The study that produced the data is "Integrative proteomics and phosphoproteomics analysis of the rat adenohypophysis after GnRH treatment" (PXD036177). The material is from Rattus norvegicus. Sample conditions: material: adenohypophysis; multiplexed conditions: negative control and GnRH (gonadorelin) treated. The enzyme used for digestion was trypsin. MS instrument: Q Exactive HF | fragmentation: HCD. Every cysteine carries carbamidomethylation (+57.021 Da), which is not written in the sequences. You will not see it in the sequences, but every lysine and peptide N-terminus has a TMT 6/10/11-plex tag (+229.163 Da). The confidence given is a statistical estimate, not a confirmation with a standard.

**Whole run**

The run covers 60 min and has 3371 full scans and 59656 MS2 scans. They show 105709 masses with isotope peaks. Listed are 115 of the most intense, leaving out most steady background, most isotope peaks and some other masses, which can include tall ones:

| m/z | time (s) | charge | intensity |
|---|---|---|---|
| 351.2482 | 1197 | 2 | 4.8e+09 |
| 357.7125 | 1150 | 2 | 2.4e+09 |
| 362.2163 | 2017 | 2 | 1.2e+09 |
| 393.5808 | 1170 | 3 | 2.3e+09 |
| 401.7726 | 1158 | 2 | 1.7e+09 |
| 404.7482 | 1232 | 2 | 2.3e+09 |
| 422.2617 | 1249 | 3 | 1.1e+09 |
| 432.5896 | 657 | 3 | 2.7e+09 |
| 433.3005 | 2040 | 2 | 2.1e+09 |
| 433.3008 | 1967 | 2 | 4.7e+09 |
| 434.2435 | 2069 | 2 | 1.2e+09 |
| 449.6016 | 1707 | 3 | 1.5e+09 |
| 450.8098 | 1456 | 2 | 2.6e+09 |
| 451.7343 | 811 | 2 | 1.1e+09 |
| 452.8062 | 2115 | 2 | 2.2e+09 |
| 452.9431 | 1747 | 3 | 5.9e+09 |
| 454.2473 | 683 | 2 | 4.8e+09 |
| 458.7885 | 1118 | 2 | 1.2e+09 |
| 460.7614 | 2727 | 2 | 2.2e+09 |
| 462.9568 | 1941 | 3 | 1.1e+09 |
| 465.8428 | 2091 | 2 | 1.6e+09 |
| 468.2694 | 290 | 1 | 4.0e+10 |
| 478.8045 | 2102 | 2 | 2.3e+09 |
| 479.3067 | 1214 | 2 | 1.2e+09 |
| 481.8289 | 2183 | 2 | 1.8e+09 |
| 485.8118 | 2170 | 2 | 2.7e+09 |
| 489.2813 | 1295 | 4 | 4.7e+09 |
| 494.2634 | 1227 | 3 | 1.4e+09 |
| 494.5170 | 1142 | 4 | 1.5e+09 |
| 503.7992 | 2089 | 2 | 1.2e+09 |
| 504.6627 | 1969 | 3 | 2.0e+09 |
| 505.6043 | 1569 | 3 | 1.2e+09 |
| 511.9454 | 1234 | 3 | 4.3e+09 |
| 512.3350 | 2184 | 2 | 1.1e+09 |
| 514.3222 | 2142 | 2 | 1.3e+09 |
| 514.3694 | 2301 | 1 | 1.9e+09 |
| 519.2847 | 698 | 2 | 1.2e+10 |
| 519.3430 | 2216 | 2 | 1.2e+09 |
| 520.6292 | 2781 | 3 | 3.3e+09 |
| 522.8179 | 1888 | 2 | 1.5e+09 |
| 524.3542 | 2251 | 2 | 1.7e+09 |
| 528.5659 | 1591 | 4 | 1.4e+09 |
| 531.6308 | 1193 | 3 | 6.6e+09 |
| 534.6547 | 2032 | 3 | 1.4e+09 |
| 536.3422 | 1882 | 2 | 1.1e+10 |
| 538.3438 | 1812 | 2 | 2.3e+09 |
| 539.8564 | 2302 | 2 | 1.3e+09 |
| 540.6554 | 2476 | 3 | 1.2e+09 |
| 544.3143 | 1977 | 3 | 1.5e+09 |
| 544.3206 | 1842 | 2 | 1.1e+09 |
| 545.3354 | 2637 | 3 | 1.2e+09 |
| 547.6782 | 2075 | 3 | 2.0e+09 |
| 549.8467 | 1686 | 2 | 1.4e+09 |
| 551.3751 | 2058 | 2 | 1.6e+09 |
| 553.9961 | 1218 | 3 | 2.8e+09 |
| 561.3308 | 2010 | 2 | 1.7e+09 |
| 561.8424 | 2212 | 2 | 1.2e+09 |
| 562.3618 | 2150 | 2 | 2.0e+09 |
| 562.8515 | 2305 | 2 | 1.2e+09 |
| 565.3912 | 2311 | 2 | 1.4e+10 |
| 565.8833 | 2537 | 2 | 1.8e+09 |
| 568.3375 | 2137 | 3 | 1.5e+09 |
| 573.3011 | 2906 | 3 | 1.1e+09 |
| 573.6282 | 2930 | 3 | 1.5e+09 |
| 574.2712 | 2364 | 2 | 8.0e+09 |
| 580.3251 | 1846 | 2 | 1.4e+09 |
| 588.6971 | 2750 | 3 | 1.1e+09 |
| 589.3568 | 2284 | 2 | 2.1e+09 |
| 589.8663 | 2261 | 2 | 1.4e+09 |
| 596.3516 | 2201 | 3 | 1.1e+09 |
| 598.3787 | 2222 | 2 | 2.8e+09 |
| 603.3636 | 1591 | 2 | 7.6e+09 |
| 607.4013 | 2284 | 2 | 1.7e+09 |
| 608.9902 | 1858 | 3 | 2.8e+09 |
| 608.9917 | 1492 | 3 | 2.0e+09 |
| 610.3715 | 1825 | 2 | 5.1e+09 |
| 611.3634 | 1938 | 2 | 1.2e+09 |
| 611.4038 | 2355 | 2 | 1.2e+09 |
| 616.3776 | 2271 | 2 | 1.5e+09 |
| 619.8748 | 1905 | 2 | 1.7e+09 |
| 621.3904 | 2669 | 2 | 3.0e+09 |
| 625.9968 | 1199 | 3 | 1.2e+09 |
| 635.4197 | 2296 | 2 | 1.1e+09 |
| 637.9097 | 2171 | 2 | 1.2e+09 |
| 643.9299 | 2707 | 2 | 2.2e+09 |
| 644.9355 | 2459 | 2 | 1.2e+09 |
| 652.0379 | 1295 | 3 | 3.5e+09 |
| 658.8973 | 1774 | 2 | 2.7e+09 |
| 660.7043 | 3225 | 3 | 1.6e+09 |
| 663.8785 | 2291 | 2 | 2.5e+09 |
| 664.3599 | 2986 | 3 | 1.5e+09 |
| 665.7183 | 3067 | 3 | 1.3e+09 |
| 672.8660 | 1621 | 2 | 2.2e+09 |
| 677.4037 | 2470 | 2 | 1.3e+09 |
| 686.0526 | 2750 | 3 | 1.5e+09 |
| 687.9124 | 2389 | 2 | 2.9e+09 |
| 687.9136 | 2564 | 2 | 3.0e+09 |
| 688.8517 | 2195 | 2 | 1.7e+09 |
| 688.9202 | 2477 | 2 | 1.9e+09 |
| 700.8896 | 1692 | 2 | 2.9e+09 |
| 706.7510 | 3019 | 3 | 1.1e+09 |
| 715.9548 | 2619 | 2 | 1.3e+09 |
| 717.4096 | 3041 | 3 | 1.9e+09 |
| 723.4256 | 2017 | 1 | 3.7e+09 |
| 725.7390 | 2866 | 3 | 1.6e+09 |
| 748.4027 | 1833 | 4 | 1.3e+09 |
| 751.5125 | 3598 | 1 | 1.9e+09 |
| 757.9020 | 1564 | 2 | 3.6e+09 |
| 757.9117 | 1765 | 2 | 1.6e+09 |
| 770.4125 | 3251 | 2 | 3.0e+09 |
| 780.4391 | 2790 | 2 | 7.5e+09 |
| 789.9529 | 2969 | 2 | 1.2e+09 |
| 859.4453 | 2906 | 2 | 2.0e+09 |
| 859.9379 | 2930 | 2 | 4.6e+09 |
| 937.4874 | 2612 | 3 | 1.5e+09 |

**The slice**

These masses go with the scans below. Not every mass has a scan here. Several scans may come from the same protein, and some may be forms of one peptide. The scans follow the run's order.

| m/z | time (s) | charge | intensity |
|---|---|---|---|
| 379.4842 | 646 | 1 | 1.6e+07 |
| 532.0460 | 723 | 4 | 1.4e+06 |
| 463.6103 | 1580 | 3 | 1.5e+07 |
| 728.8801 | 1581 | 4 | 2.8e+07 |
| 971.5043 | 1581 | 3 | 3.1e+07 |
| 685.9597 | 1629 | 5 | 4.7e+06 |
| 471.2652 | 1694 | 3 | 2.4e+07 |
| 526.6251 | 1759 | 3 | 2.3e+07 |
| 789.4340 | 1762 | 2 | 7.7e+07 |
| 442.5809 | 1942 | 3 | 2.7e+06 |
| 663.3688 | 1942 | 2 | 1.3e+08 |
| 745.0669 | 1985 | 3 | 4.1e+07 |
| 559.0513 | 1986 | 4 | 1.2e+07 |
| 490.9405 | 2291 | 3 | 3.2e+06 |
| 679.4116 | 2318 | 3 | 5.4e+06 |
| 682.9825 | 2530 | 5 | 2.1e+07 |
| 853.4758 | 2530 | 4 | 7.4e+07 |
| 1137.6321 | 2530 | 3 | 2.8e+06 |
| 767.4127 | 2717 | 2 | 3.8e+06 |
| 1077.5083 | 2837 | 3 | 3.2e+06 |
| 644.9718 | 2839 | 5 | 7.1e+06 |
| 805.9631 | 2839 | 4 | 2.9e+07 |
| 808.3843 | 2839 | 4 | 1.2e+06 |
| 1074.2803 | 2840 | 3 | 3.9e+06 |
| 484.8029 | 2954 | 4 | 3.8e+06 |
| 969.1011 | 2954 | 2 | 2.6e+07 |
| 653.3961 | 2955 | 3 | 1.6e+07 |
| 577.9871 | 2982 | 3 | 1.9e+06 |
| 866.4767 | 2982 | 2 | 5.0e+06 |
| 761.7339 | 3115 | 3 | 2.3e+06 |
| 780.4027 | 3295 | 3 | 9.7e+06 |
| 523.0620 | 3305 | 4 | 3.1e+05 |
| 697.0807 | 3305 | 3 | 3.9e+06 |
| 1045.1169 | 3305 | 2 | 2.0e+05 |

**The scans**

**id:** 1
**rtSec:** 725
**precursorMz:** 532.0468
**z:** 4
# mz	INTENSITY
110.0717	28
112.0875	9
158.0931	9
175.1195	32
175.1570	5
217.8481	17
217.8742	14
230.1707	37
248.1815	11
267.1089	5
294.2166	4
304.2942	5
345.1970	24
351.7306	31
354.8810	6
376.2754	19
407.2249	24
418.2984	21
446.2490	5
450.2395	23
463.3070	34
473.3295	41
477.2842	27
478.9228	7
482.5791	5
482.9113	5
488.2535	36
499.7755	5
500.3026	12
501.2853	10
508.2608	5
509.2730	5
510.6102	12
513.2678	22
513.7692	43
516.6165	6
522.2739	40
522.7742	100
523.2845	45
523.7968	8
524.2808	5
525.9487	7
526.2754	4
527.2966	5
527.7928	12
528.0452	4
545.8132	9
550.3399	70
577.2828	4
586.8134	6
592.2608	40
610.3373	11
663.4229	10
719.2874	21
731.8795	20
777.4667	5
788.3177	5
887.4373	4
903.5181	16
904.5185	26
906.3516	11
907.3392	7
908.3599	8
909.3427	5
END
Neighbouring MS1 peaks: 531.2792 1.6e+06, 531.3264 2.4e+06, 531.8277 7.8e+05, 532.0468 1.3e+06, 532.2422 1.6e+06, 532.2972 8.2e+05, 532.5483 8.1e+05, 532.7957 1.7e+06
Ion assignments: 110.0717 -> H immonium, 230.1707 -> whole tag, 294.2166 -> b1 2+, 351.7306 -> b2 2+, 376.2754 -> y1, 407.2249 -> b6 3+, 450.2395 -> b7 3+, 463.3070 -> y2, 477.2842 -> b4 2+, 488.2535 -> b8 3+, 509.2730 -> y7-H2O 2+, 525.9487 -> b9 3+, 527.7928 -> parent-NH3 4+, 528.0452 -> parent-NH3 4+ 13C, 545.8132 -> b5 2+, 550.3399 -> y3, 586.8134 -> y8 2+, 610.3373 -> b6 2+, 663.4229 -> y4, 731.8795 -> b8 2+, 777.4667 -> y5
Putative peptide: KN(+0.98)NHHEENISSK (probable, 90%); KNN(+0.98)HHEENISSK (outside chance, 10%)
Same sequence; the site is what is uncertain.

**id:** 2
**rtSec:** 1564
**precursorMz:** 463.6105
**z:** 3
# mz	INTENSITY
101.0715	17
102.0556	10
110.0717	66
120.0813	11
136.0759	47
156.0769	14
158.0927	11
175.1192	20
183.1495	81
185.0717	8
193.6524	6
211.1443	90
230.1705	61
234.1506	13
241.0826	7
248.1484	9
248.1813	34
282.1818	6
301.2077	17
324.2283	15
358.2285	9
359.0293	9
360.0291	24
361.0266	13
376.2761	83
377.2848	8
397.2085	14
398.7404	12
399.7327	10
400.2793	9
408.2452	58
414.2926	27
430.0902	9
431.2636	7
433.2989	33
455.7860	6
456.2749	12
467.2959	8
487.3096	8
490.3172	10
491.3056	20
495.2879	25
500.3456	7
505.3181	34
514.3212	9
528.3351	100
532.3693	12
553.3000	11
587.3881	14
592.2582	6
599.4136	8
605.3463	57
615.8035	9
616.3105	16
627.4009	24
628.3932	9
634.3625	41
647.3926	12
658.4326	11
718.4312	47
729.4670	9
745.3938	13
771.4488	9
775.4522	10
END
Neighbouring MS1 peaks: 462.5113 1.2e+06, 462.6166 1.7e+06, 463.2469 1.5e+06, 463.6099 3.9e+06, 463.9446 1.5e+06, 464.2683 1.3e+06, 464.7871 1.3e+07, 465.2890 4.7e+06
Ion assignments: 101.0715 -> Q immonium, 102.0556 -> E immonium, 230.1705 -> whole tag, 301.2077 -> b1, 376.2761 -> y1, 414.2926 -> b2, 487.3096 -> y2-H2O, 505.3181 -> y2, 528.3351 -> b3, 627.4009 -> b4, 634.3625 -> y3, 745.3938 -> y4-NH3
Putative peptide: AINVQEEK (secure, 99%)

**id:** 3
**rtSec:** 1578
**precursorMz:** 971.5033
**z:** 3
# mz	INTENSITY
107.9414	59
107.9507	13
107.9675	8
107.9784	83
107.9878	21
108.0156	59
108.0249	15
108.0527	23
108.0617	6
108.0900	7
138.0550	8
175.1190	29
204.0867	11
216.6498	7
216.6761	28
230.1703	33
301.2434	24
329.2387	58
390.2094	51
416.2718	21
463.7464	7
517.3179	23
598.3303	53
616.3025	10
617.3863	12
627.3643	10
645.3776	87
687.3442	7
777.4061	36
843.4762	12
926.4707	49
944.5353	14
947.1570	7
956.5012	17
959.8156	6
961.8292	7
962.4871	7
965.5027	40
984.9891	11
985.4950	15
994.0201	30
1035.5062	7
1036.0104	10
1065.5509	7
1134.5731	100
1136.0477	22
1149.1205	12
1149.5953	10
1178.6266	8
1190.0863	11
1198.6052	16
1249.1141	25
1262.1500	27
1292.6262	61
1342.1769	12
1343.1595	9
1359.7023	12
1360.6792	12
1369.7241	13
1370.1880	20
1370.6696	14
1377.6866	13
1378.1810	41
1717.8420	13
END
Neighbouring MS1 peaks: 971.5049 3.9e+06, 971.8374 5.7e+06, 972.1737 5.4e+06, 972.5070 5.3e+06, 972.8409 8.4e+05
Ion assignments: 175.1190 -> y1, 230.1703 -> whole tag, 301.2434 -> a1, 329.2387 -> b1, 390.2094 -> y4, 416.2718 -> b2, 517.3179 -> b3, 598.3303 -> y12 2+, 616.3025 -> y6, 617.3863 -> a4, 627.3643 -> b4-H2O, 645.3776 -> b4, 687.3442 -> y7, 777.4061 -> y16 2+, 843.4762 -> b6, 926.4707 -> y10, 944.5353 -> b7, 965.5027 -> parent-H2O 3+, 984.9891 -> y20 2+, 985.4950 -> b17-NH3 2+, 994.0201 -> b17 2+, 1035.5062 -> y21 2+, 1036.0104 -> y21 2+ 13C, 1065.5509 -> y11-NH3, 1134.5731 -> y23 2+, 1178.6266 -> y12-NH3, 1190.0863 -> y24-NH3 2+, 1198.6052 -> y24 2+, 1249.1141 -> y25 2+, 1262.1500 -> b23 2+, 1292.6262 -> y26 2+, 1359.7023 -> b11, 1360.6792 -> b26-H2O 2+, 1717.8420 -> b15
Putative peptide: VSTQPTTGTQEASAELRPAAAPESGAR (secure, 99%)

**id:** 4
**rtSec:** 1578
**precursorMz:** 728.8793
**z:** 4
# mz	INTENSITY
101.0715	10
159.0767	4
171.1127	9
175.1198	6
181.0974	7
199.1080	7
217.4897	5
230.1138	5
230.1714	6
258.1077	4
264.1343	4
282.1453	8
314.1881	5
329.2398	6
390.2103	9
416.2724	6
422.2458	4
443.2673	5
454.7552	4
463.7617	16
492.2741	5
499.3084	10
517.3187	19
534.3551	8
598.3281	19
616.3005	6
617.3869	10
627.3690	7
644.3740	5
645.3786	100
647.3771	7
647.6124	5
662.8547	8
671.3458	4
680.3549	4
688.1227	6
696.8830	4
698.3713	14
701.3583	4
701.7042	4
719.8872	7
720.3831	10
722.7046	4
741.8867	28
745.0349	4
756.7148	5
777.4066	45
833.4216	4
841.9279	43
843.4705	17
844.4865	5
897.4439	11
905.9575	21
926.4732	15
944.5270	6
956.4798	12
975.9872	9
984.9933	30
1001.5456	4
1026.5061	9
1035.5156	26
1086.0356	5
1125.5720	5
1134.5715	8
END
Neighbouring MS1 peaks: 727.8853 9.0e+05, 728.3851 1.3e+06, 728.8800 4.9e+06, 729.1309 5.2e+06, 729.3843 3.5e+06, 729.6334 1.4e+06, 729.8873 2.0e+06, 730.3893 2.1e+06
Same neutral mass as scan 3, at another charge and at about the same time. Recurring here: scan 3's y4, y6, y10, y12 2+, y16 2+, y20 2+, y21 2+ and y23 2+.
Ion assignments: 101.0715 -> Q immonium, 159.0767 -> internal TG, 171.1127 -> internal PT-CO, 175.1198 -> y1, 181.0974 -> internal PT-H2O, 199.1080 -> internal PT, 230.1138 -> internal TQ, 230.1714 -> whole tag, 258.1077 -> internal QE, 329.2398 -> b1, 390.2103 -> y4, 416.2724 -> b2, 499.3084 -> b3-H2O, 517.3187 -> b3, 598.3281 -> y12 2+, 616.3005 -> y6, 617.3869 -> a4, 627.3690 -> b4-H2O, 645.3786 -> b4, 662.8547 -> y13 2+, 698.3713 -> y14 2+, 741.8867 -> y15 2+, 756.7148 -> y23 3+, 777.4066 -> y16 2+, 833.4216 -> y17-NH3 2+, 841.9279 -> y17 2+, 843.4705 -> b6, 897.4439 -> y18-NH3 2+, 905.9575 -> y18 2+, 926.4732 -> y10, 944.5270 -> b7, 956.4798 -> y19 2+, 975.9872 -> y20-H2O 2+, 984.9933 -> y20 2+, 1001.5456 -> b8, 1026.5061 -> y21-H2O 2+, 1035.5156 -> y21 2+, 1086.0356 -> y22 2+, 1125.5720 -> y23-H2O 2+, 1134.5715 -> y23 2+
Putative peptide: VSTQPTTGTQEASAELRPAAAPESGAR (secure, 99%)

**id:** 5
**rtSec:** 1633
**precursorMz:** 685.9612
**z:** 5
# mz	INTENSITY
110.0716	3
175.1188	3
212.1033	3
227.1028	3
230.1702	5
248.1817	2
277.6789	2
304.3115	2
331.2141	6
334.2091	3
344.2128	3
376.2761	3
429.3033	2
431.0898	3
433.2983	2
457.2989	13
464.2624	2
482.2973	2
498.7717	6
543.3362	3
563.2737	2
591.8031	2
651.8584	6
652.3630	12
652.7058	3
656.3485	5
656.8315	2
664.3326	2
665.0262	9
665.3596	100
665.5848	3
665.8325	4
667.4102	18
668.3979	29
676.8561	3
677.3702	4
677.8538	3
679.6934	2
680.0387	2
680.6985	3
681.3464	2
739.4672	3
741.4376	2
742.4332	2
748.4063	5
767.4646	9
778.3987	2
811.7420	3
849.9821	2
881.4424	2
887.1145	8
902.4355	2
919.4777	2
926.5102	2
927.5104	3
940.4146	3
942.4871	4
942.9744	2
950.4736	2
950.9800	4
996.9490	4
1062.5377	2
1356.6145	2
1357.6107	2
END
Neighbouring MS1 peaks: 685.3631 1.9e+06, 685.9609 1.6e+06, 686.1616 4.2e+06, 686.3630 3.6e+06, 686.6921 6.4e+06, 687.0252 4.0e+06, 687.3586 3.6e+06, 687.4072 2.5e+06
Ion assignments: 110.0716 -> H immonium, 230.1702 -> whole tag, 334.2091 -> y4 2+, 344.2128 -> b1, 376.2761 -> y1, 429.3033 -> a2, 433.2983 -> y2, 457.2989 -> b2, 651.8584 -> y10 2+, 667.4102 -> y4, 668.3979 -> b4, 739.4672 -> a5, 767.4646 -> b5, 811.7420 -> y18 3+, 887.1145 -> y20 3+, 1062.5377 -> b15 2+
Putative peptide: NIPNVPEN(+0.98)DANKNEDPSSNHLPHGK (outside chance, 30%); NIPNVPENDAN(+0.98)KNEDPSSNHLPHGK (outside chance, 30%); NIPNVPENDANKN(+0.98)EDPSSNHLPHGK (outside chance, 25%)
Same sequence; the site is what is uncertain.

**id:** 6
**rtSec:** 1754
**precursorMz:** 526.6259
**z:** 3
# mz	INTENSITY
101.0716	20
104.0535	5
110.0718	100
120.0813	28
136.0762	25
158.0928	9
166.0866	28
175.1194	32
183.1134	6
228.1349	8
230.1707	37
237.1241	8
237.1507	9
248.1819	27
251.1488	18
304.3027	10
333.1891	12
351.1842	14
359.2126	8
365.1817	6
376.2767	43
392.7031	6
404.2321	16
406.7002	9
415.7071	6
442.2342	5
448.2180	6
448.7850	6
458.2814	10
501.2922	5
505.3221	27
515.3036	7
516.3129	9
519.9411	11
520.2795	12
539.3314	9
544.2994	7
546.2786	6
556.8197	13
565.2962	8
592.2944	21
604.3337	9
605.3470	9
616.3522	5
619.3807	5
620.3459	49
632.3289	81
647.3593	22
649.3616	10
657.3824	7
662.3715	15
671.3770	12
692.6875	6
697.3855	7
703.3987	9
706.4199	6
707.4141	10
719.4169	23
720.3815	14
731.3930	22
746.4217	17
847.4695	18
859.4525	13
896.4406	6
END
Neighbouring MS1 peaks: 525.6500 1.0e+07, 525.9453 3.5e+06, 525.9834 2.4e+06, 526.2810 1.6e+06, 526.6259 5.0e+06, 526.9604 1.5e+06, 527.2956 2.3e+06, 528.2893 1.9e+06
Ion assignments: 101.0716 -> Q immonium, 104.0535 -> M immonium, 230.1707 -> whole tag, 376.2767 -> y1, 404.2321 -> b2, 501.2922 -> b3, 505.3221 -> y2, 604.3337 -> a4, 620.3459 -> y3, 632.3289 -> b4, 703.3987 -> a5, 719.4169 -> y4, 731.3930 -> b5, 847.4695 -> y5, 859.4525 -> b6
Putative peptide: SSPMVQVDEK (secure, 99%)
Likely interfering peptide: TTCHTVMEVLR/3 at m/z 525.94, with 175.1194 -> y1, 516.3129 -> y4, 592.2944 -> b3, 647.3593 -> y5, 746.4217 -> y6

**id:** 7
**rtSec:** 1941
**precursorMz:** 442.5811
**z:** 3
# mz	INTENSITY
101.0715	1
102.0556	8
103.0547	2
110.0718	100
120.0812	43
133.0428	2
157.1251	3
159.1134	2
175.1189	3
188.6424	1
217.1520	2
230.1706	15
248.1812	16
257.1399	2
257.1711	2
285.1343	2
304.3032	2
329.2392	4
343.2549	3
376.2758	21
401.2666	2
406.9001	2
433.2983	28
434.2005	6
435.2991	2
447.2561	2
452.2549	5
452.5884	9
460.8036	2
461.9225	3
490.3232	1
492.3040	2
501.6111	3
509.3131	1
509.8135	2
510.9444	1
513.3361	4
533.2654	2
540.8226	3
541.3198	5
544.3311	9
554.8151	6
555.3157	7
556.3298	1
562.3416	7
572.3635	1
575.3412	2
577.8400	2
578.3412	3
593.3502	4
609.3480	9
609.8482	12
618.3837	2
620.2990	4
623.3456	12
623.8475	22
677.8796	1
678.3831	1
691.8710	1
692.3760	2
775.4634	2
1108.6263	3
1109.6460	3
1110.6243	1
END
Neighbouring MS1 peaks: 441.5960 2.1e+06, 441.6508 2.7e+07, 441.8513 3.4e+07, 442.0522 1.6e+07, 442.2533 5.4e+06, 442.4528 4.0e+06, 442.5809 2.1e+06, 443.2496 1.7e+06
Ion assignments: 175.1189 -> y1, 230.1706 -> whole tag, 329.2392 -> b1, 434.2005 -> y4, 492.3040 -> b2, 533.2654 -> y5, 575.3412 -> b3-H2O, 593.3502 -> b3, 620.2990 -> y6, 775.4634 -> b5-H2O
Putative peptide: VYTLSVSGDR (probable, 90%)

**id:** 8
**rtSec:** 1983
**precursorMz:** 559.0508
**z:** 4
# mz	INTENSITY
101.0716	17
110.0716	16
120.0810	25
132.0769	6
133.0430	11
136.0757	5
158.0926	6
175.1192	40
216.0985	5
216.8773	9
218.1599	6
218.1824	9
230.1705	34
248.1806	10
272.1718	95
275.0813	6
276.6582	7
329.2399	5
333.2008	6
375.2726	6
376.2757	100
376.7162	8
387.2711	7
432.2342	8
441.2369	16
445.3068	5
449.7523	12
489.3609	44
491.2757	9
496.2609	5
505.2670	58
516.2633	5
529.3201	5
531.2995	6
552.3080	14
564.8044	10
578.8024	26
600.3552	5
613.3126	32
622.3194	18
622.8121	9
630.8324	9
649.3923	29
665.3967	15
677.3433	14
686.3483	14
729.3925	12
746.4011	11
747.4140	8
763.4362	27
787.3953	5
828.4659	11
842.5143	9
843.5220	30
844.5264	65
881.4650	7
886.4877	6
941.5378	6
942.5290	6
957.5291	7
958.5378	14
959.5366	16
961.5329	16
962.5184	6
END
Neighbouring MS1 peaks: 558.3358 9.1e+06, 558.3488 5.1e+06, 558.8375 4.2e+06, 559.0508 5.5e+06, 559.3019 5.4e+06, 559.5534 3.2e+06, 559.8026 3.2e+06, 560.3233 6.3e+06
Ion assignments: 101.0716 -> Q immonium, 110.0716 -> H immonium, 120.0810 -> F immonium, 133.0430 -> C(cam) immonium, 216.0985 -> internal SQ, 230.1705 -> whole tag, 275.0813 -> internal NC, 276.6582 -> b3 2+, 333.2008 -> b4 2+, 376.2757 -> y1, 376.7162 -> b5 2+, 432.2342 -> b6-H2O 2+, 441.2369 -> b6 2+, 489.3609 -> y2, 496.2609 -> b7-H2O 2+, 505.2670 -> b7 2+, 552.3080 -> b3, 578.8024 -> b8 2+, 613.3126 -> b9-H2O 2+, 622.3194 -> b9 2+, 649.3923 -> y3, 665.3967 -> b4, 677.3433 -> b10-H2O 2+, 686.3483 -> b10 2+, 746.4011 -> y4-NH3, 763.4362 -> y4, 881.4650 -> b6
Putative peptide: GQHLSEQFSQVNCLK (secure, 99%)

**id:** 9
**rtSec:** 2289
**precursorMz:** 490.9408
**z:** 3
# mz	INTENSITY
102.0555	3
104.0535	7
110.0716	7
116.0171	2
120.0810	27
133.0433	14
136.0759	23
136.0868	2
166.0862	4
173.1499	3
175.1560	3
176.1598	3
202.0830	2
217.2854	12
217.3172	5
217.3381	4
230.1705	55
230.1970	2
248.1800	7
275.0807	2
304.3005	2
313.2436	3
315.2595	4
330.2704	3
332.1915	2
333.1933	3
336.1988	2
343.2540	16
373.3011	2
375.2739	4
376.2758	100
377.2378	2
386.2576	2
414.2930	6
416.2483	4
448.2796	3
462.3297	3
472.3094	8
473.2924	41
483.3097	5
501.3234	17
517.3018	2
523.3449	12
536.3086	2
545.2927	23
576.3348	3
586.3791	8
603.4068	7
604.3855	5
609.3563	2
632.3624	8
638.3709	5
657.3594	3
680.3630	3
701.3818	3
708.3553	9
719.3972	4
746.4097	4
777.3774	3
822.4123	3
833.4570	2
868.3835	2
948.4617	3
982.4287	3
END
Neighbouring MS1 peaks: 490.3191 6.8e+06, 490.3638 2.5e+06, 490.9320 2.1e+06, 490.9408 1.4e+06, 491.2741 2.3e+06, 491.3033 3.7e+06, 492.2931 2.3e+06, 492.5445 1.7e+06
Ion assignments: 104.0535 -> M immonium, 120.0810 -> F immonium, 202.0830 -> internal SN, 230.1705 -> whole tag, 315.2595 -> a1, 343.2540 -> b1, 376.2758 -> y1, 414.2930 -> b2, 483.3097 -> b3-H2O, 501.3234 -> b3, 523.3449 -> y2, 632.3624 -> b4, 638.3709 -> y3, 701.3818 -> b5-H2O, 719.3972 -> b5, 822.4123 -> y5-NH3, 948.4617 -> b7
Putative peptide: LASMSNDFK (secure, 99%)

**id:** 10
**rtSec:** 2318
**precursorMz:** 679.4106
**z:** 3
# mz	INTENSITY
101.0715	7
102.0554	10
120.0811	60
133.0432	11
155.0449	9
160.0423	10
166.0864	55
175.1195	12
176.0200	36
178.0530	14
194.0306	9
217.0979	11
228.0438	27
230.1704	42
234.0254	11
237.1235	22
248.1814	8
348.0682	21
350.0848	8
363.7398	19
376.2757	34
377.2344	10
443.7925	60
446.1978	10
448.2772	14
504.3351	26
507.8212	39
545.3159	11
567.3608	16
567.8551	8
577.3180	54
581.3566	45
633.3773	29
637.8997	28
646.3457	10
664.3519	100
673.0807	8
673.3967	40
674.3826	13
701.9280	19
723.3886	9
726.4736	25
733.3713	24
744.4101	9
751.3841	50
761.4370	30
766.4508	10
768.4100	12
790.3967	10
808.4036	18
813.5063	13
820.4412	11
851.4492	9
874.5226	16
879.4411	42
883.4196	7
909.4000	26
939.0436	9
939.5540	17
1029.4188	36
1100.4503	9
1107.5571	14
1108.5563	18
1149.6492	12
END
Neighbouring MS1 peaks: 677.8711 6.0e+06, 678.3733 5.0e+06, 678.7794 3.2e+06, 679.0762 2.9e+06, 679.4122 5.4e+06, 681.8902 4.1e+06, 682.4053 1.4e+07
Ion assignments: 101.0715 -> Q immonium, 102.0554 -> E immonium, 120.0811 -> F immonium, 230.1704 -> whole tag, 376.2757 -> y1, 443.7925 -> b4 2+, 504.3351 -> y2, 507.8212 -> b5 2+, 581.3566 -> b6 2+, 633.3773 -> y3, 637.8997 -> b7 2+, 673.0807 -> parent-H2O 3+, 673.3967 -> parent-NH3 3+, 701.9280 -> b8 2+, 744.4101 -> y4-NH3, 761.4370 -> y4, 766.4508 -> b9 2+, 874.5226 -> y5, 1149.6492 -> y7
Putative peptide: KLADQFLQEQK as its M+1 isotope (secure, 99%)

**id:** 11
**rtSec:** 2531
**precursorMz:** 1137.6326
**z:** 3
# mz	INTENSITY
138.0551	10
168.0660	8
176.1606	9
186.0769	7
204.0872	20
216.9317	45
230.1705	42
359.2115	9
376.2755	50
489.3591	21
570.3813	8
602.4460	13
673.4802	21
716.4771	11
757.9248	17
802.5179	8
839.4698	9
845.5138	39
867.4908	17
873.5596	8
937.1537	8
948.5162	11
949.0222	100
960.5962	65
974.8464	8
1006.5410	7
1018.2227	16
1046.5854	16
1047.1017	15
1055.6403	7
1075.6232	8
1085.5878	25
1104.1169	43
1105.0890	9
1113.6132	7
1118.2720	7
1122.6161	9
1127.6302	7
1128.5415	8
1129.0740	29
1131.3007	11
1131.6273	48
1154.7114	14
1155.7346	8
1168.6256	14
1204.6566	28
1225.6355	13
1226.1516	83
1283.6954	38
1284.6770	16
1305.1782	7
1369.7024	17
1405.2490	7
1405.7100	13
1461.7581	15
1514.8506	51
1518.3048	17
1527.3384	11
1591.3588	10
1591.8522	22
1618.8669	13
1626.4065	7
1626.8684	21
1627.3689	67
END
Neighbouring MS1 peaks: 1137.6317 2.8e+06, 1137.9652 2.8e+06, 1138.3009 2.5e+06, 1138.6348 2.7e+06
Ion assignments: 230.1705 -> whole tag, 359.2115 -> b1, 376.2755 -> y1, 489.3591 -> y2, 602.4460 -> y3, 673.4802 -> y4, 716.4771 -> b2, 757.9248 -> b10 2+, 802.5179 -> y5, 839.4698 -> b11 2+, 845.5138 -> b3, 867.4908 -> y12 2+, 873.5596 -> y6, 949.0222 -> y13 2+, 960.5962 -> y7, 1006.5410 -> y14 2+, 1018.2227 -> y22 3+, 1046.5854 -> b13 2+, 1055.6403 -> b5, 1075.6232 -> y8, 1104.1169 -> b14 2+, 1129.0740 -> y17 2+, 1131.6273 -> parent-H2O 3+, 1154.7114 -> b6, 1168.6256 -> b15 2+, 1204.6566 -> y9, 1226.1516 -> b16 2+, 1283.6954 -> y20 2+, 1305.1782 -> b18 2+, 1369.7024 -> b19 2+, 1405.2490 -> b20 2+, 1461.7581 -> b21 2+, 1514.8506 -> b10, 1518.3048 -> b22 2+
Putative peptide: EKEPIVGSTDYGKDEDSAEALLK (secure, 99%)

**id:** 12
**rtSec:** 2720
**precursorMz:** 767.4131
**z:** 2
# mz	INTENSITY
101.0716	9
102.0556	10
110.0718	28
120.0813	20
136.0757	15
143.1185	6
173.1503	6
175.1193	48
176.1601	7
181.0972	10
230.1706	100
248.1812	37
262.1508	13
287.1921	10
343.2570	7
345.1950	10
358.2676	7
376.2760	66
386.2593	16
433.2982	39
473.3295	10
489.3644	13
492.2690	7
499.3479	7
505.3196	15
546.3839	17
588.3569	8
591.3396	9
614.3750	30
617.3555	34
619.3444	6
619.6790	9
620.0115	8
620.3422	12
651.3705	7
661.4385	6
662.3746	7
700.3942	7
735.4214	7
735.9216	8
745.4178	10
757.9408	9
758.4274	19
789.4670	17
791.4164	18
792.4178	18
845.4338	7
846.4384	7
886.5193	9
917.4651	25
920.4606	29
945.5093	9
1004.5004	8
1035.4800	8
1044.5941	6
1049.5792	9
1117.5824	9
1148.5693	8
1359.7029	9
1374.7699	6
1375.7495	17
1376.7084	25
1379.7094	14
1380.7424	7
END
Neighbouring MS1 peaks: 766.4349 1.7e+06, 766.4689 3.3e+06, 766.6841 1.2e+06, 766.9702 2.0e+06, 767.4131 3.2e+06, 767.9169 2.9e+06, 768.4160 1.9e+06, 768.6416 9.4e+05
Ion assignments: 102.0556 -> E immonium, 175.1193 -> y1, 230.1706 -> whole tag, 287.1921 -> b1, 358.2676 -> a2, 386.2593 -> b2, 499.3479 -> b3, 614.3750 -> b4, 617.3555 -> y5, 745.4178 -> b5, 917.4651 -> b7, 920.4606 -> y8, 1004.5004 -> b8, 1035.4800 -> y9, 1117.5824 -> b9, 1148.5693 -> y10, 1359.7029 -> b11
Putative peptide: GVIDMGN(+0.98)SLIER (secure, 99%)

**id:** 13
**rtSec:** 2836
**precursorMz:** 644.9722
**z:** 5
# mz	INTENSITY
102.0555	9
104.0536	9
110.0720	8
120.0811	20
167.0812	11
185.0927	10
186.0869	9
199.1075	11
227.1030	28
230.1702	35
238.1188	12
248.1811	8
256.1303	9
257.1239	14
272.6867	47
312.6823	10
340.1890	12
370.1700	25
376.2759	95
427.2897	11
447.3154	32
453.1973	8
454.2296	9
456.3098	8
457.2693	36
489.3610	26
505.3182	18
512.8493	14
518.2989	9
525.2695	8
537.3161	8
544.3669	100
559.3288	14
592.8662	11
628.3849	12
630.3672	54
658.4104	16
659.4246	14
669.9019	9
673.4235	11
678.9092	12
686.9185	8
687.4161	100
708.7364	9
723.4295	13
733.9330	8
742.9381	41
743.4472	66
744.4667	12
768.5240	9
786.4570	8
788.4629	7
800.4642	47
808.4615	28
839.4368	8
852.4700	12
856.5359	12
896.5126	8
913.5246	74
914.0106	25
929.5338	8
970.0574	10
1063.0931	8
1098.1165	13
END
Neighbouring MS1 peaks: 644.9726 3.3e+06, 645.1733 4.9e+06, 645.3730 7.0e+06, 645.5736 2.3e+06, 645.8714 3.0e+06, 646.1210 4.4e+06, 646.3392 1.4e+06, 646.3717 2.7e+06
Ion assignments: 102.0555 -> E immonium, 167.0812 -> internal PS-H2O, 185.0927 -> internal PS, 186.0869 -> internal NA, 199.1075 -> internal PE-CO, 227.1030 -> internal PE, 230.1702 -> whole tag, 238.1188 -> internal PSA-H2O, 256.1303 -> internal PSA, 257.1239 -> internal NAA, 272.6867 -> y3 2+, 340.1890 -> internal PEL, 370.1700 -> internal PSAN, 376.2759 -> y1, 447.3154 -> y2, 453.1973 -> internal PEPE, 454.2296 -> internal PELN, 457.2693 -> y7 2+, 518.2989 -> internal CK, 525.2695 -> internal PELNA, 544.3669 -> y3, 559.3288 -> b3, 630.3672 -> b4, 658.4104 -> y4, 678.9092 -> b8-NH3 2+, 687.4161 -> b8 2+, 743.4472 -> b5, 744.4667 -> internal LLCK, 800.4642 -> b10 2+, 856.5359 -> b6, 896.5126 -> y7-NH3, 913.5246 -> y7, 970.0574 -> b13 2+, 1098.1165 -> b16 2+
Putative peptide: DTIALLCKPEPELNAAIPSANPAK (secure, 99%)

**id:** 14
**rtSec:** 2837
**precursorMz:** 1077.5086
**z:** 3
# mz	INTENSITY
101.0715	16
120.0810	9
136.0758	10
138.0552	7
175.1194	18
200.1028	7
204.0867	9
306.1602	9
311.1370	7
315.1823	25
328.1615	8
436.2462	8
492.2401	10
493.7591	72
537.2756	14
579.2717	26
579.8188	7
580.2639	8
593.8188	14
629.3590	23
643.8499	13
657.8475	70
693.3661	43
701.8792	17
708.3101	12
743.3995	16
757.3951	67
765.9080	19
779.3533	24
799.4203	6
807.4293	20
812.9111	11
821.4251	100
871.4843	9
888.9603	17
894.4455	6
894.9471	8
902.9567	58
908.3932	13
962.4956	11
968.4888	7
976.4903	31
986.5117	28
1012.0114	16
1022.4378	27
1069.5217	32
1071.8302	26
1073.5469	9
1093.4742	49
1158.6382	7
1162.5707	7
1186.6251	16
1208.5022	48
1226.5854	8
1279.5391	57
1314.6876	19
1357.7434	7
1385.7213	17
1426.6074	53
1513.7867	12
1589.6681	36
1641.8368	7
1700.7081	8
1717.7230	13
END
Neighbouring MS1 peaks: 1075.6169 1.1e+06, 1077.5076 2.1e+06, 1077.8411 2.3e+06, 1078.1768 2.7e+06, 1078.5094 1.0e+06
Ion assignments: 101.0715 -> Q immonium, 120.0810 -> F immonium, 136.0758 -> Y immonium, 175.1194 -> y1, 200.1028 -> internal QA, 306.1602 -> y2, 311.1370 -> internal YF, 315.1823 -> b3 2+, 328.1615 -> internal QAQ, 436.2462 -> b5 2+, 492.2401 -> y3, 493.7591 -> b6 2+, 537.2756 -> b7 2+, 579.2717 -> y4, 593.8188 -> b8 2+, 629.3590 -> b3, 657.8475 -> b9 2+, 693.3661 -> b10 2+, 708.3101 -> y5, 757.3951 -> b11 2+, 779.3533 -> y6, 812.9111 -> b12-NH3 2+, 821.4251 -> b12 2+, 871.4843 -> b5, 894.4455 -> b13-NH3 2+, 894.9471 -> b13-NH3 2+ 13C, 902.9567 -> b13 2+, 908.3932 -> y7, 976.4903 -> b14 2+, 986.5117 -> b6, 1012.0114 -> b15 2+, 1022.4378 -> y8, 1069.5217 -> b16 2+, 1071.8302 -> parent-NH3 3+, 1073.5469 -> b7, 1093.4742 -> y9, 1158.6382 -> a8, 1186.6251 -> b8, 1208.5022 -> y10, 1226.5854 -> b19 2+, 1279.5391 -> y11, 1314.6876 -> b9, 1385.7213 -> b10, 1426.6074 -> y12, 1513.7867 -> b11, 1589.6681 -> y13, 1641.8368 -> b12, 1700.7081 -> y14-NH3, 1717.7230 -> y14
Putative peptide: RQDLEDSLQAQQYFADANEAESWMR (secure, 99%)

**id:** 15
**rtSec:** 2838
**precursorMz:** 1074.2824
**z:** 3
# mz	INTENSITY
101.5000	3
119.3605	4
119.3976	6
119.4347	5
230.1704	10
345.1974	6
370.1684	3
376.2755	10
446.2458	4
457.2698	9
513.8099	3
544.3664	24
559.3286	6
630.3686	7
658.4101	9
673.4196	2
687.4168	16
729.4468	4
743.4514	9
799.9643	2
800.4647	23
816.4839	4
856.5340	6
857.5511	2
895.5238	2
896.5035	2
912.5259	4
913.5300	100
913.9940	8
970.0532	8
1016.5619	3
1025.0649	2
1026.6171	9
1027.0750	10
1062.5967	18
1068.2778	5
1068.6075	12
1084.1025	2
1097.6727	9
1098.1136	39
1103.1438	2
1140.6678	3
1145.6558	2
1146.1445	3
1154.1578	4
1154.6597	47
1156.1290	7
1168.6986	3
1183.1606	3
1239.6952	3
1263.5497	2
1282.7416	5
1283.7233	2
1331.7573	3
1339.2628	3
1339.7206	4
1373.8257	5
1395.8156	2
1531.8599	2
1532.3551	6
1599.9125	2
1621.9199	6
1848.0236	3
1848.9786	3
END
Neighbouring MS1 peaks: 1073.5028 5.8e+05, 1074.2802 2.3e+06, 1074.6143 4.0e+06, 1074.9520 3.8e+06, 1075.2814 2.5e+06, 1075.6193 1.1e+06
The same neutral mass as scan 13, in a different charge state and at about the same time. Recurring here: that scan's b10 2+, b13 2+, b16 2+, y1, y3, y4, y7 and y7 2+.
Ion assignments: 230.1704 -> whole tag, 345.1974 -> b1, 376.2755 -> y1, 446.2458 -> b2, 457.2698 -> y7 2+, 513.8099 -> y8 2+, 544.3664 -> y3, 559.3286 -> b3, 630.3686 -> b4, 658.4101 -> y4, 687.4168 -> b8 2+, 729.4468 -> y5, 743.4514 -> b5, 800.4647 -> b10 2+, 816.4839 -> y6, 856.5340 -> b6, 895.5238 -> y7-H2O, 896.5035 -> y7-NH3, 913.5300 -> y7, 970.0532 -> b13 2+, 1016.5619 -> b7, 1026.6171 -> y8, 1027.0750 -> b14 2+, 1062.5967 -> b15 2+, 1068.2778 -> parent-H2O 3+, 1068.6075 -> parent-NH3 3+, 1098.1136 -> b16 2+, 1103.1438 -> y17 2+, 1145.6558 -> b17-H2O 2+, 1146.1445 -> b17-NH3 2+, 1154.6597 -> b17 2+, 1168.6986 -> y10, 1183.1606 -> y18 2+, 1239.6952 -> y19 2+, 1282.7416 -> y11, 1331.7573 -> y21 2+, 1373.8257 -> b8, 1395.8156 -> y12, 1599.9125 -> b10, 1621.9199 -> y14, 1848.0236 -> y16
Putative peptide: DTIALLCKPEPELNAAIPSANPAK (secure, 99%)

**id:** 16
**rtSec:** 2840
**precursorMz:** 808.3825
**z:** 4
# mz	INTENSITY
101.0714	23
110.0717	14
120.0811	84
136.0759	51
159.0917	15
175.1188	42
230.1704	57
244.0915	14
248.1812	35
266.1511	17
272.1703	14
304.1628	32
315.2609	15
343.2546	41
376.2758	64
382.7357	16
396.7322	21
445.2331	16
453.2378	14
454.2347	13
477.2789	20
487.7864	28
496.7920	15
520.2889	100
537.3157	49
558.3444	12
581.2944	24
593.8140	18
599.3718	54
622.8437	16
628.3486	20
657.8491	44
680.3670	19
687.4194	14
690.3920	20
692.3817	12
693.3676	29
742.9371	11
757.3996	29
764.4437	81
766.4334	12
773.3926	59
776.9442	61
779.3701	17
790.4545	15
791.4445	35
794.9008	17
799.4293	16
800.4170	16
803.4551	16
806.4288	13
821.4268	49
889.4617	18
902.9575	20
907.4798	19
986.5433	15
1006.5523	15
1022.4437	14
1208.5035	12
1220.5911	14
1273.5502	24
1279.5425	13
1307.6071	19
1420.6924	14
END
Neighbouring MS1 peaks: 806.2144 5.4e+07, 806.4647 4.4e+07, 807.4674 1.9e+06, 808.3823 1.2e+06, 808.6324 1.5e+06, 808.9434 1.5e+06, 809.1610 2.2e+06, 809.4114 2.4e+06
Same neutral mass as scan 14, in a different charge state and at about the same time. The peaks in common include that scan's b10 2+, b11 2+, b12 2+, b13 2+, y1, y8, y10 and y11.
Ion assignments: 101.0714 -> Q immonium, 120.0811 -> F immonium, 136.0759 -> Y immonium, 159.0917 -> W immonium, 175.1188 -> y1, 230.1704 -> whole tag, 593.8140 -> b8 2+, 657.8491 -> b9 2+, 693.3676 -> b10 2+, 757.3996 -> b11 2+, 821.4268 -> b12 2+, 902.9575 -> b13 2+, 1022.4437 -> y8, 1208.5035 -> y10, 1279.5425 -> y11
Putative peptide: RQDLEDSLQAQQYFADANEAESWMR (probable, 90%)

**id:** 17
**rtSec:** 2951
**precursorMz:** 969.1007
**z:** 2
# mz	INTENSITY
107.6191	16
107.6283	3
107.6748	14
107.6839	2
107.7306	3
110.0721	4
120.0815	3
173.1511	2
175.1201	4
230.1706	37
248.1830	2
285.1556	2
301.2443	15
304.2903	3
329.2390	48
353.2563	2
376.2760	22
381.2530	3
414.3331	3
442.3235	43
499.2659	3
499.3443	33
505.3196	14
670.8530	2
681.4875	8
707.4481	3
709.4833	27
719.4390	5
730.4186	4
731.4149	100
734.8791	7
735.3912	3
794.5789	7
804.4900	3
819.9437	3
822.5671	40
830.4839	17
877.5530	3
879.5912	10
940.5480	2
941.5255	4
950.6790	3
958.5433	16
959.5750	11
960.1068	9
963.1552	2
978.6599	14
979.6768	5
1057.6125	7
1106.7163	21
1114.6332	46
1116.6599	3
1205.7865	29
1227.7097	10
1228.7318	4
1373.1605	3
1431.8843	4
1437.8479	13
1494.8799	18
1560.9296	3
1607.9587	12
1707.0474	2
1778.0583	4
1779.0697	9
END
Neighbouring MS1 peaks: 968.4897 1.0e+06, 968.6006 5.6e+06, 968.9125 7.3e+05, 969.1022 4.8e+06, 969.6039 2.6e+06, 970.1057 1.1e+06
Ion assignments: 230.1706 -> whole tag, 285.1556 -> internal GVQ, 301.2443 -> a1, 329.2390 -> b1, 376.2760 -> y1, 381.2530 -> internal LGPL, 414.3331 -> a2, 442.3235 -> b2, 499.3443 -> b3, 505.3196 -> y2, 681.4875 -> a5, 709.4833 -> b5, 731.4149 -> y4, 804.4900 -> y13 2+, 822.5671 -> b6, 830.4839 -> y5, 879.5912 -> b7, 941.5255 -> y6-NH3, 958.5433 -> y6, 978.6599 -> b8, 1057.6125 -> y7, 1106.7163 -> b9, 1114.6332 -> y8, 1205.7865 -> b10, 1227.7097 -> y9, 1431.8843 -> b12, 1437.8479 -> y11, 1494.8799 -> y12, 1560.9296 -> b13, 1607.9587 -> y13
Putative peptide: VLGPLIGVQVPEEK as its M+1 isotope (secure, 99%)

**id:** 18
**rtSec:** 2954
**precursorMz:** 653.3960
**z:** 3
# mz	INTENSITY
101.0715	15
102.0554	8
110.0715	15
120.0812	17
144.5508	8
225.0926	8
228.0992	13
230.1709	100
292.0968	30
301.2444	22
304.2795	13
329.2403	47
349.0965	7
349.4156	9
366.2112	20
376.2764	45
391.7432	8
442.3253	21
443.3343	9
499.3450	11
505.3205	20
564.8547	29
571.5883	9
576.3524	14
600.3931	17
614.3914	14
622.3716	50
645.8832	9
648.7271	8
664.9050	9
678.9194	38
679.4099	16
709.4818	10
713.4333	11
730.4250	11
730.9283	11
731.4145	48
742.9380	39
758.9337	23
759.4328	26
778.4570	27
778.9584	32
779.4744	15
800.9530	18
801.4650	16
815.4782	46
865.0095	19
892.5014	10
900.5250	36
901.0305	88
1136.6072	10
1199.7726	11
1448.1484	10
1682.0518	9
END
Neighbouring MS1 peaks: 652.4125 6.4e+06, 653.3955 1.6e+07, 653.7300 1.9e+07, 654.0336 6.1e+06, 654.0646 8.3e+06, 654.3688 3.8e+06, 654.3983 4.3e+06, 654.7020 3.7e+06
Ion assignments: nothing assigned
Putative peptide: not identified

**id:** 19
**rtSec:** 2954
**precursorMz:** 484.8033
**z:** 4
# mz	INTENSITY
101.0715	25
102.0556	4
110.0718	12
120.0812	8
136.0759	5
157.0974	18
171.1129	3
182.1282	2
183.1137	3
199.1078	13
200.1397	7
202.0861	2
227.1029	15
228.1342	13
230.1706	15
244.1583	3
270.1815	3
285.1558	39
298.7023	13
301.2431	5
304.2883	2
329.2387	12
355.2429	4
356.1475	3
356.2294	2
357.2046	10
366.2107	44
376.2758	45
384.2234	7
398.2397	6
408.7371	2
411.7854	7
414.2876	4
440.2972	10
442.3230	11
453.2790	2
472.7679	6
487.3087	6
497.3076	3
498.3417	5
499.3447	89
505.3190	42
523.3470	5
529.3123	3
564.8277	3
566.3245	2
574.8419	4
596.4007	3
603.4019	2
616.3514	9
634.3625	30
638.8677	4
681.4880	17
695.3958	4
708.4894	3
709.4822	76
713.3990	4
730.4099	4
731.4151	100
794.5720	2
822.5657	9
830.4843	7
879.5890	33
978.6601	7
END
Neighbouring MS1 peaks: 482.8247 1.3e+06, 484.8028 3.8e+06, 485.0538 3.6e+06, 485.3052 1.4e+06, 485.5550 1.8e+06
Ion assignments: 101.0715 -> Q immonium, 102.0556 -> E immonium, 157.0974 -> internal GV, 171.1129 -> internal LG, 199.1078 -> internal PE-CO, 200.1397 -> internal VQ-CO, 227.1029 -> internal PE, 228.1342 -> internal VQ, 230.1706 -> whole tag, 244.1583 -> y2-H2O 2+, 270.1815 -> internal IGV, 285.1558 -> internal GVQ, 301.2431 -> a1, 329.2387 -> b1, 356.1475 -> internal PEE, 357.2046 -> y4-H2O 2+, 366.2107 -> y4 2+, 376.2758 -> y1, 384.2234 -> internal GVQV, 398.2397 -> internal IGVQ, 442.3230 -> b2, 487.3087 -> y2-H2O, 499.3447 -> b3, 505.3190 -> y2, 529.3123 -> y7 2+, 596.4007 -> b4, 616.3514 -> y3-H2O, 634.3625 -> y3, 681.4880 -> a5, 709.4822 -> b5, 713.3990 -> y4-H2O, 731.4151 -> y4, 794.5720 -> a6, 822.5657 -> b6, 830.4843 -> y5, 879.5890 -> b7, 978.6601 -> b8
Putative peptide: VLGPLIGVQVPEEK (secure, 99%)

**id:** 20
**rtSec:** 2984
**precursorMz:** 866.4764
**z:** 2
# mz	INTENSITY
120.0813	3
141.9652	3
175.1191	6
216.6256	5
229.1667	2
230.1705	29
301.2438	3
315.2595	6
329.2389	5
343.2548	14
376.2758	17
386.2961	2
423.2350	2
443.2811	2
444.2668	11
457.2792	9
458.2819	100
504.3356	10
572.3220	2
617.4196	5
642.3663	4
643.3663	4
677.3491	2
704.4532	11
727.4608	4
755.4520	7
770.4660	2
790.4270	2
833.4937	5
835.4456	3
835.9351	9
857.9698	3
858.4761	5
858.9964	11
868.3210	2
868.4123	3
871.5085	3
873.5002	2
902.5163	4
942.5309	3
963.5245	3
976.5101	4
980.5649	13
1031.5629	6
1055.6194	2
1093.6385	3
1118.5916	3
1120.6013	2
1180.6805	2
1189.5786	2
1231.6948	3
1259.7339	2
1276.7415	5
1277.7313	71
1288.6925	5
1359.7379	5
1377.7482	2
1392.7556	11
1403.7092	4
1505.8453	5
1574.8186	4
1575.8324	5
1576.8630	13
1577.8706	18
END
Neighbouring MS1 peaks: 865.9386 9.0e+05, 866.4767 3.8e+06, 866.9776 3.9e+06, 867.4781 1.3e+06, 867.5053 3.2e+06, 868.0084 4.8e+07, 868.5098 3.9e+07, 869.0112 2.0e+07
Ion assignments: 175.1191 -> y1, 230.1705 -> whole tag, 301.2438 -> a1, 329.2389 -> b1, 444.2668 -> b2, 572.3220 -> b3, 643.3663 -> b4, 677.3491 -> y6, 790.4270 -> y7, 857.9698 -> parent-NH3 2+, 858.4761 -> parent-NH3 2+ 13C, 942.5309 -> b6, 976.5101 -> y8, 1055.6194 -> b7, 1288.6925 -> y11, 1403.7092 -> y12
Putative peptide: VN(+0.98)QAIWLLCTGAR (probable, 90%)

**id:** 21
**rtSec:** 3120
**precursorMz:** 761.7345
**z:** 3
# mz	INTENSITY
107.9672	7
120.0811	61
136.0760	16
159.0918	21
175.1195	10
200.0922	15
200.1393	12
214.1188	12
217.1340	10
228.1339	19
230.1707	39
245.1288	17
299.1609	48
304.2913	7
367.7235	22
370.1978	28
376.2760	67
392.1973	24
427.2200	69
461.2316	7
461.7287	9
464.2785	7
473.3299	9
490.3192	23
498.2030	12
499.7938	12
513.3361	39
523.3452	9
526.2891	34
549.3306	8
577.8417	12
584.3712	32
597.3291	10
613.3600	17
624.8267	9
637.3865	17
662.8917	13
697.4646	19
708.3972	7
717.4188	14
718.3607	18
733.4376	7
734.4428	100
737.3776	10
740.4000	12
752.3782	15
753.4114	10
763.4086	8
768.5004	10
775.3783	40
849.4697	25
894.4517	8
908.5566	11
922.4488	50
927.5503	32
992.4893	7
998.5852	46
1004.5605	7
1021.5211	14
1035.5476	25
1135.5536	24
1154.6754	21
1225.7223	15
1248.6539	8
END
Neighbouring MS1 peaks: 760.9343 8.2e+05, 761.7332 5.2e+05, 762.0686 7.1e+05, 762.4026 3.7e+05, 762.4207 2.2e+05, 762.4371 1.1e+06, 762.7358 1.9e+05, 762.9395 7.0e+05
Ion assignments: 120.0811 -> F immonium, 159.0918 -> W immonium, 230.1707 -> whole tag, 367.7235 -> y4 2+, 376.2760 -> y1, 490.3192 -> y2, 637.3865 -> y3, 717.4188 -> y4-NH3, 718.3607 -> b6, 734.4428 -> y4, 775.3783 -> b7, 849.4697 -> y5, 894.4517 -> a8, 922.4488 -> b8, 1021.5211 -> b9, 1035.5476 -> y6, 1135.5536 -> b10, 1248.6539 -> b11
Putative peptide: ATGGSDGFVNIWDPFNK (secure, 99%)

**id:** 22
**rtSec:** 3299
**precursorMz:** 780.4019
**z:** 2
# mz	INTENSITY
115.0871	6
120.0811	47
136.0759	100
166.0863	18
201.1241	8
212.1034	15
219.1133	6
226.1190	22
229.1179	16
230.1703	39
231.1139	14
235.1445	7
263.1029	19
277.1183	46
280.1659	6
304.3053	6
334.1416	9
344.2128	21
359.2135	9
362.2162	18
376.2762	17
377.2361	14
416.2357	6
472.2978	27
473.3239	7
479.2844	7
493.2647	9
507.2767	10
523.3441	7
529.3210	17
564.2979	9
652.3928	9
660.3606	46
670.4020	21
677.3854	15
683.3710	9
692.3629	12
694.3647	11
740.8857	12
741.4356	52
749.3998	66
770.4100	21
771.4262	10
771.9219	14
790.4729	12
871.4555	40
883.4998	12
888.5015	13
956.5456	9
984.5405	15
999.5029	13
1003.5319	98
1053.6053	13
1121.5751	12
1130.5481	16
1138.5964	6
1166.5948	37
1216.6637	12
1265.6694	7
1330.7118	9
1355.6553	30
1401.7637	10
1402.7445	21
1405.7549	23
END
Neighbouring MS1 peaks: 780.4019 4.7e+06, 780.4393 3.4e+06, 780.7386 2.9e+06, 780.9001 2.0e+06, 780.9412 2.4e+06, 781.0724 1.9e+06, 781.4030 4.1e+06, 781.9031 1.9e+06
Ion assignments: 120.0811 -> F immonium, 136.0759 -> Y immonium, 166.0863 -> y1, 230.1703 -> whole tag, 277.1183 -> y2-H2O, 334.1416 -> internal AFD, 359.2135 -> b1, 472.2978 -> b2, 652.3928 -> b4-H2O, 670.4020 -> b4, 741.4356 -> b5, 888.5015 -> b6, 1003.5319 -> b7, 1138.5964 -> a8, 1166.5948 -> b8, 1265.6694 -> b9
Putative peptide: ELPTAFDYVEF (probable, 90%)

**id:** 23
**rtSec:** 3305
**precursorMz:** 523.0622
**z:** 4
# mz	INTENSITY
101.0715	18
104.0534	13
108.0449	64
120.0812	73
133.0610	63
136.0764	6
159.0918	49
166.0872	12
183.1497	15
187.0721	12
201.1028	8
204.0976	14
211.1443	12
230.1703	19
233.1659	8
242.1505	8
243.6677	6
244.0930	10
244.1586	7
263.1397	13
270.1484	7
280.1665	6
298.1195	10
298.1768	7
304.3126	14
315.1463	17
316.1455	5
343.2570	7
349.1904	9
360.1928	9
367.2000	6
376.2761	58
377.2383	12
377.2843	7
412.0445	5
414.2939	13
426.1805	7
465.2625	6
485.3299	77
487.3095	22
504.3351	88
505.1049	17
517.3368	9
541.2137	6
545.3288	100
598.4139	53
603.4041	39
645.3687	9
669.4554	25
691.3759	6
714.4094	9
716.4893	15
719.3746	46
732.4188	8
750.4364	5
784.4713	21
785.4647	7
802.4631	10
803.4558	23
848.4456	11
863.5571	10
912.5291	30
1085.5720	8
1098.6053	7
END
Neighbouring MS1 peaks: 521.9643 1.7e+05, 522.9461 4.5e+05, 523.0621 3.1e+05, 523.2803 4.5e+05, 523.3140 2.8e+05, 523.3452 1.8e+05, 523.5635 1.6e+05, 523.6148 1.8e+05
Ion assignments: 101.0715 -> Q immonium, 120.0812 -> F immonium, 159.0918 -> W immonium, 187.0721 -> internal AD, 230.1703 -> whole tag, 244.0930 -> internal DQ, 244.1586 -> y2-NH3 2+, 315.1463 -> internal QW, 343.2570 -> b1, 376.2761 -> y1, 414.2939 -> b2, 485.3299 -> b3, 487.3095 -> y2-NH3, 504.3351 -> y2, 598.4139 -> b4, 603.4041 -> y3, 669.4554 -> b5, 716.4893 -> y4, 784.4713 -> b6, 863.5571 -> y5, 912.5291 -> b7
Putative peptide: LAALADQWQFLVQK (secure, 99%)

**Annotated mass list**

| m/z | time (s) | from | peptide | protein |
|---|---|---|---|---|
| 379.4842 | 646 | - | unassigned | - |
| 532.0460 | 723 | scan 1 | KN(+0.98)NHHEENISSK (site uncertain) | Sptan1 |
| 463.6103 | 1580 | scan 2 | AINVQEEK | Sptan1 |
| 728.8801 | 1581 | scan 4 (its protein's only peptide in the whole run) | VSTQPTTGTQEASAELRPAAAPESGAR | Ndufv3 (rests on one peptide) |
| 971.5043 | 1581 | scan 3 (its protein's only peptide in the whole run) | VSTQPTTGTQEASAELRPAAAPESGAR | Ndufv3 (rests on one peptide) |
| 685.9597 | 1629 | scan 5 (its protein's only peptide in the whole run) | NIPNVPEN(+0.98)DANKNEDPSSNHLPHGK (site uncertain) | Golm2 (rests on one peptide) |
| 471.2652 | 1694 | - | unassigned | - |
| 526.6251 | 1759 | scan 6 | SSPMVQVDEK | Larp4 |
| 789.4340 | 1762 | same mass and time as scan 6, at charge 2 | SSPMVQVDEK | Larp4 |
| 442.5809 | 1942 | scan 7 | VYTLSVSGDR | Bub3 |
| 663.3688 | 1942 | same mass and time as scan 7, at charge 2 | VYTLSVSGDR | Bub3 |
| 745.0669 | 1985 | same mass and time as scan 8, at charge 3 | GQHLSEQFSQVNCLK | Gstt2 |
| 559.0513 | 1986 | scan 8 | GQHLSEQFSQVNCLK | Gstt2 |
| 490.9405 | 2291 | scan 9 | LASMSNDFK | Stx5 |
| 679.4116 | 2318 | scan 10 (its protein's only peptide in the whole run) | KLADQFLQEQK as its M+1 isotope | Golm2 (rests on one peptide) |
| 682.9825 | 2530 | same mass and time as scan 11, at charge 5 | EKEPIVGSTDYGKDEDSAEALLK | Sptan1 |
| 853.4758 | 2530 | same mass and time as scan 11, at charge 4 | EKEPIVGSTDYGKDEDSAEALLK | Sptan1 |
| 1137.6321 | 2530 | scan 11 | EKEPIVGSTDYGKDEDSAEALLK | Sptan1 |
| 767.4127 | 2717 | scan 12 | GVIDMGN(+0.98)SLIER | Sptan1 |
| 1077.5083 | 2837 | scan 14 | RQDLEDSLQAQQYFADANEAESWMR | Sptan1 |
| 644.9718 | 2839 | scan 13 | DTIALLCKPEPELNAAIPSANPAK | Pdcd6ip |
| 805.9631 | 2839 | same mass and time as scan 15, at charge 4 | DTIALLCKPEPELNAAIPSANPAK | Pdcd6ip |
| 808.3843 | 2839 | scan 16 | RQDLEDSLQAQQYFADANEAESWMR | Sptan1 |
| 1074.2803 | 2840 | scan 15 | DTIALLCKPEPELNAAIPSANPAK | Pdcd6ip |
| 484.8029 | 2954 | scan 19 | VLGPLIGVQVPEEK | Gstt2 |
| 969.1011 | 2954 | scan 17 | VLGPLIGVQVPEEK as its M+1 isotope | Gstt2 |
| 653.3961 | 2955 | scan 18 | unassigned | - |
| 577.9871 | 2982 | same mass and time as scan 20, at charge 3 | VN(+0.98)QAIWLLCTGAR | Rps5 |
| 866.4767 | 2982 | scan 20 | VN(+0.98)QAIWLLCTGAR | Rps5 |
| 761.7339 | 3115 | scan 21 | ATGGSDGFVNIWDPFNK | Bub3 |
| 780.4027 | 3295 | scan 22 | ELPTAFDYVEF | Sptan1 |
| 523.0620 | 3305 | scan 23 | LAALADQWQFLVQK | Sptan1 |
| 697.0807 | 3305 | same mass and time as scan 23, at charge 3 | LAALADQWQFLVQK | Sptan1 |
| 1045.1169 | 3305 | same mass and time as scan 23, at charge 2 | LAALADQWQFLVQK | Sptan1 |

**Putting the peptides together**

- Scans 1, 2, 11, 12, 14, 16, 22 and 23: 7 peptides of Spectrin alpha chain, non-erythrocytic 1 (Sptan1, P16086). These scans cover residues 883-930, 1493-1500, 1608-1619, 1633-1646, 1939-1950 and 2455-2465 of its 2472 residues.
- Scans 5 and 10: 2 peptides of Protein GOLM2 (Golm2, D3ZW58). These scans cover residues 182-192 and 215-239 of its 435 residues.
- Scans 7 and 21: 2 peptides of BUB3 mitotic checkpoint protein (Bub3, A0A8I5ZYB5). These scans cover residues 140-149 and 250-266 of its 343 residues.
- Scans 8, 17 and 19: 2 peptides of Glutathione S-transferase theta-2 (Gstt2, P30713). These scans cover residues 38-52 and 118-131 of its 244 residues.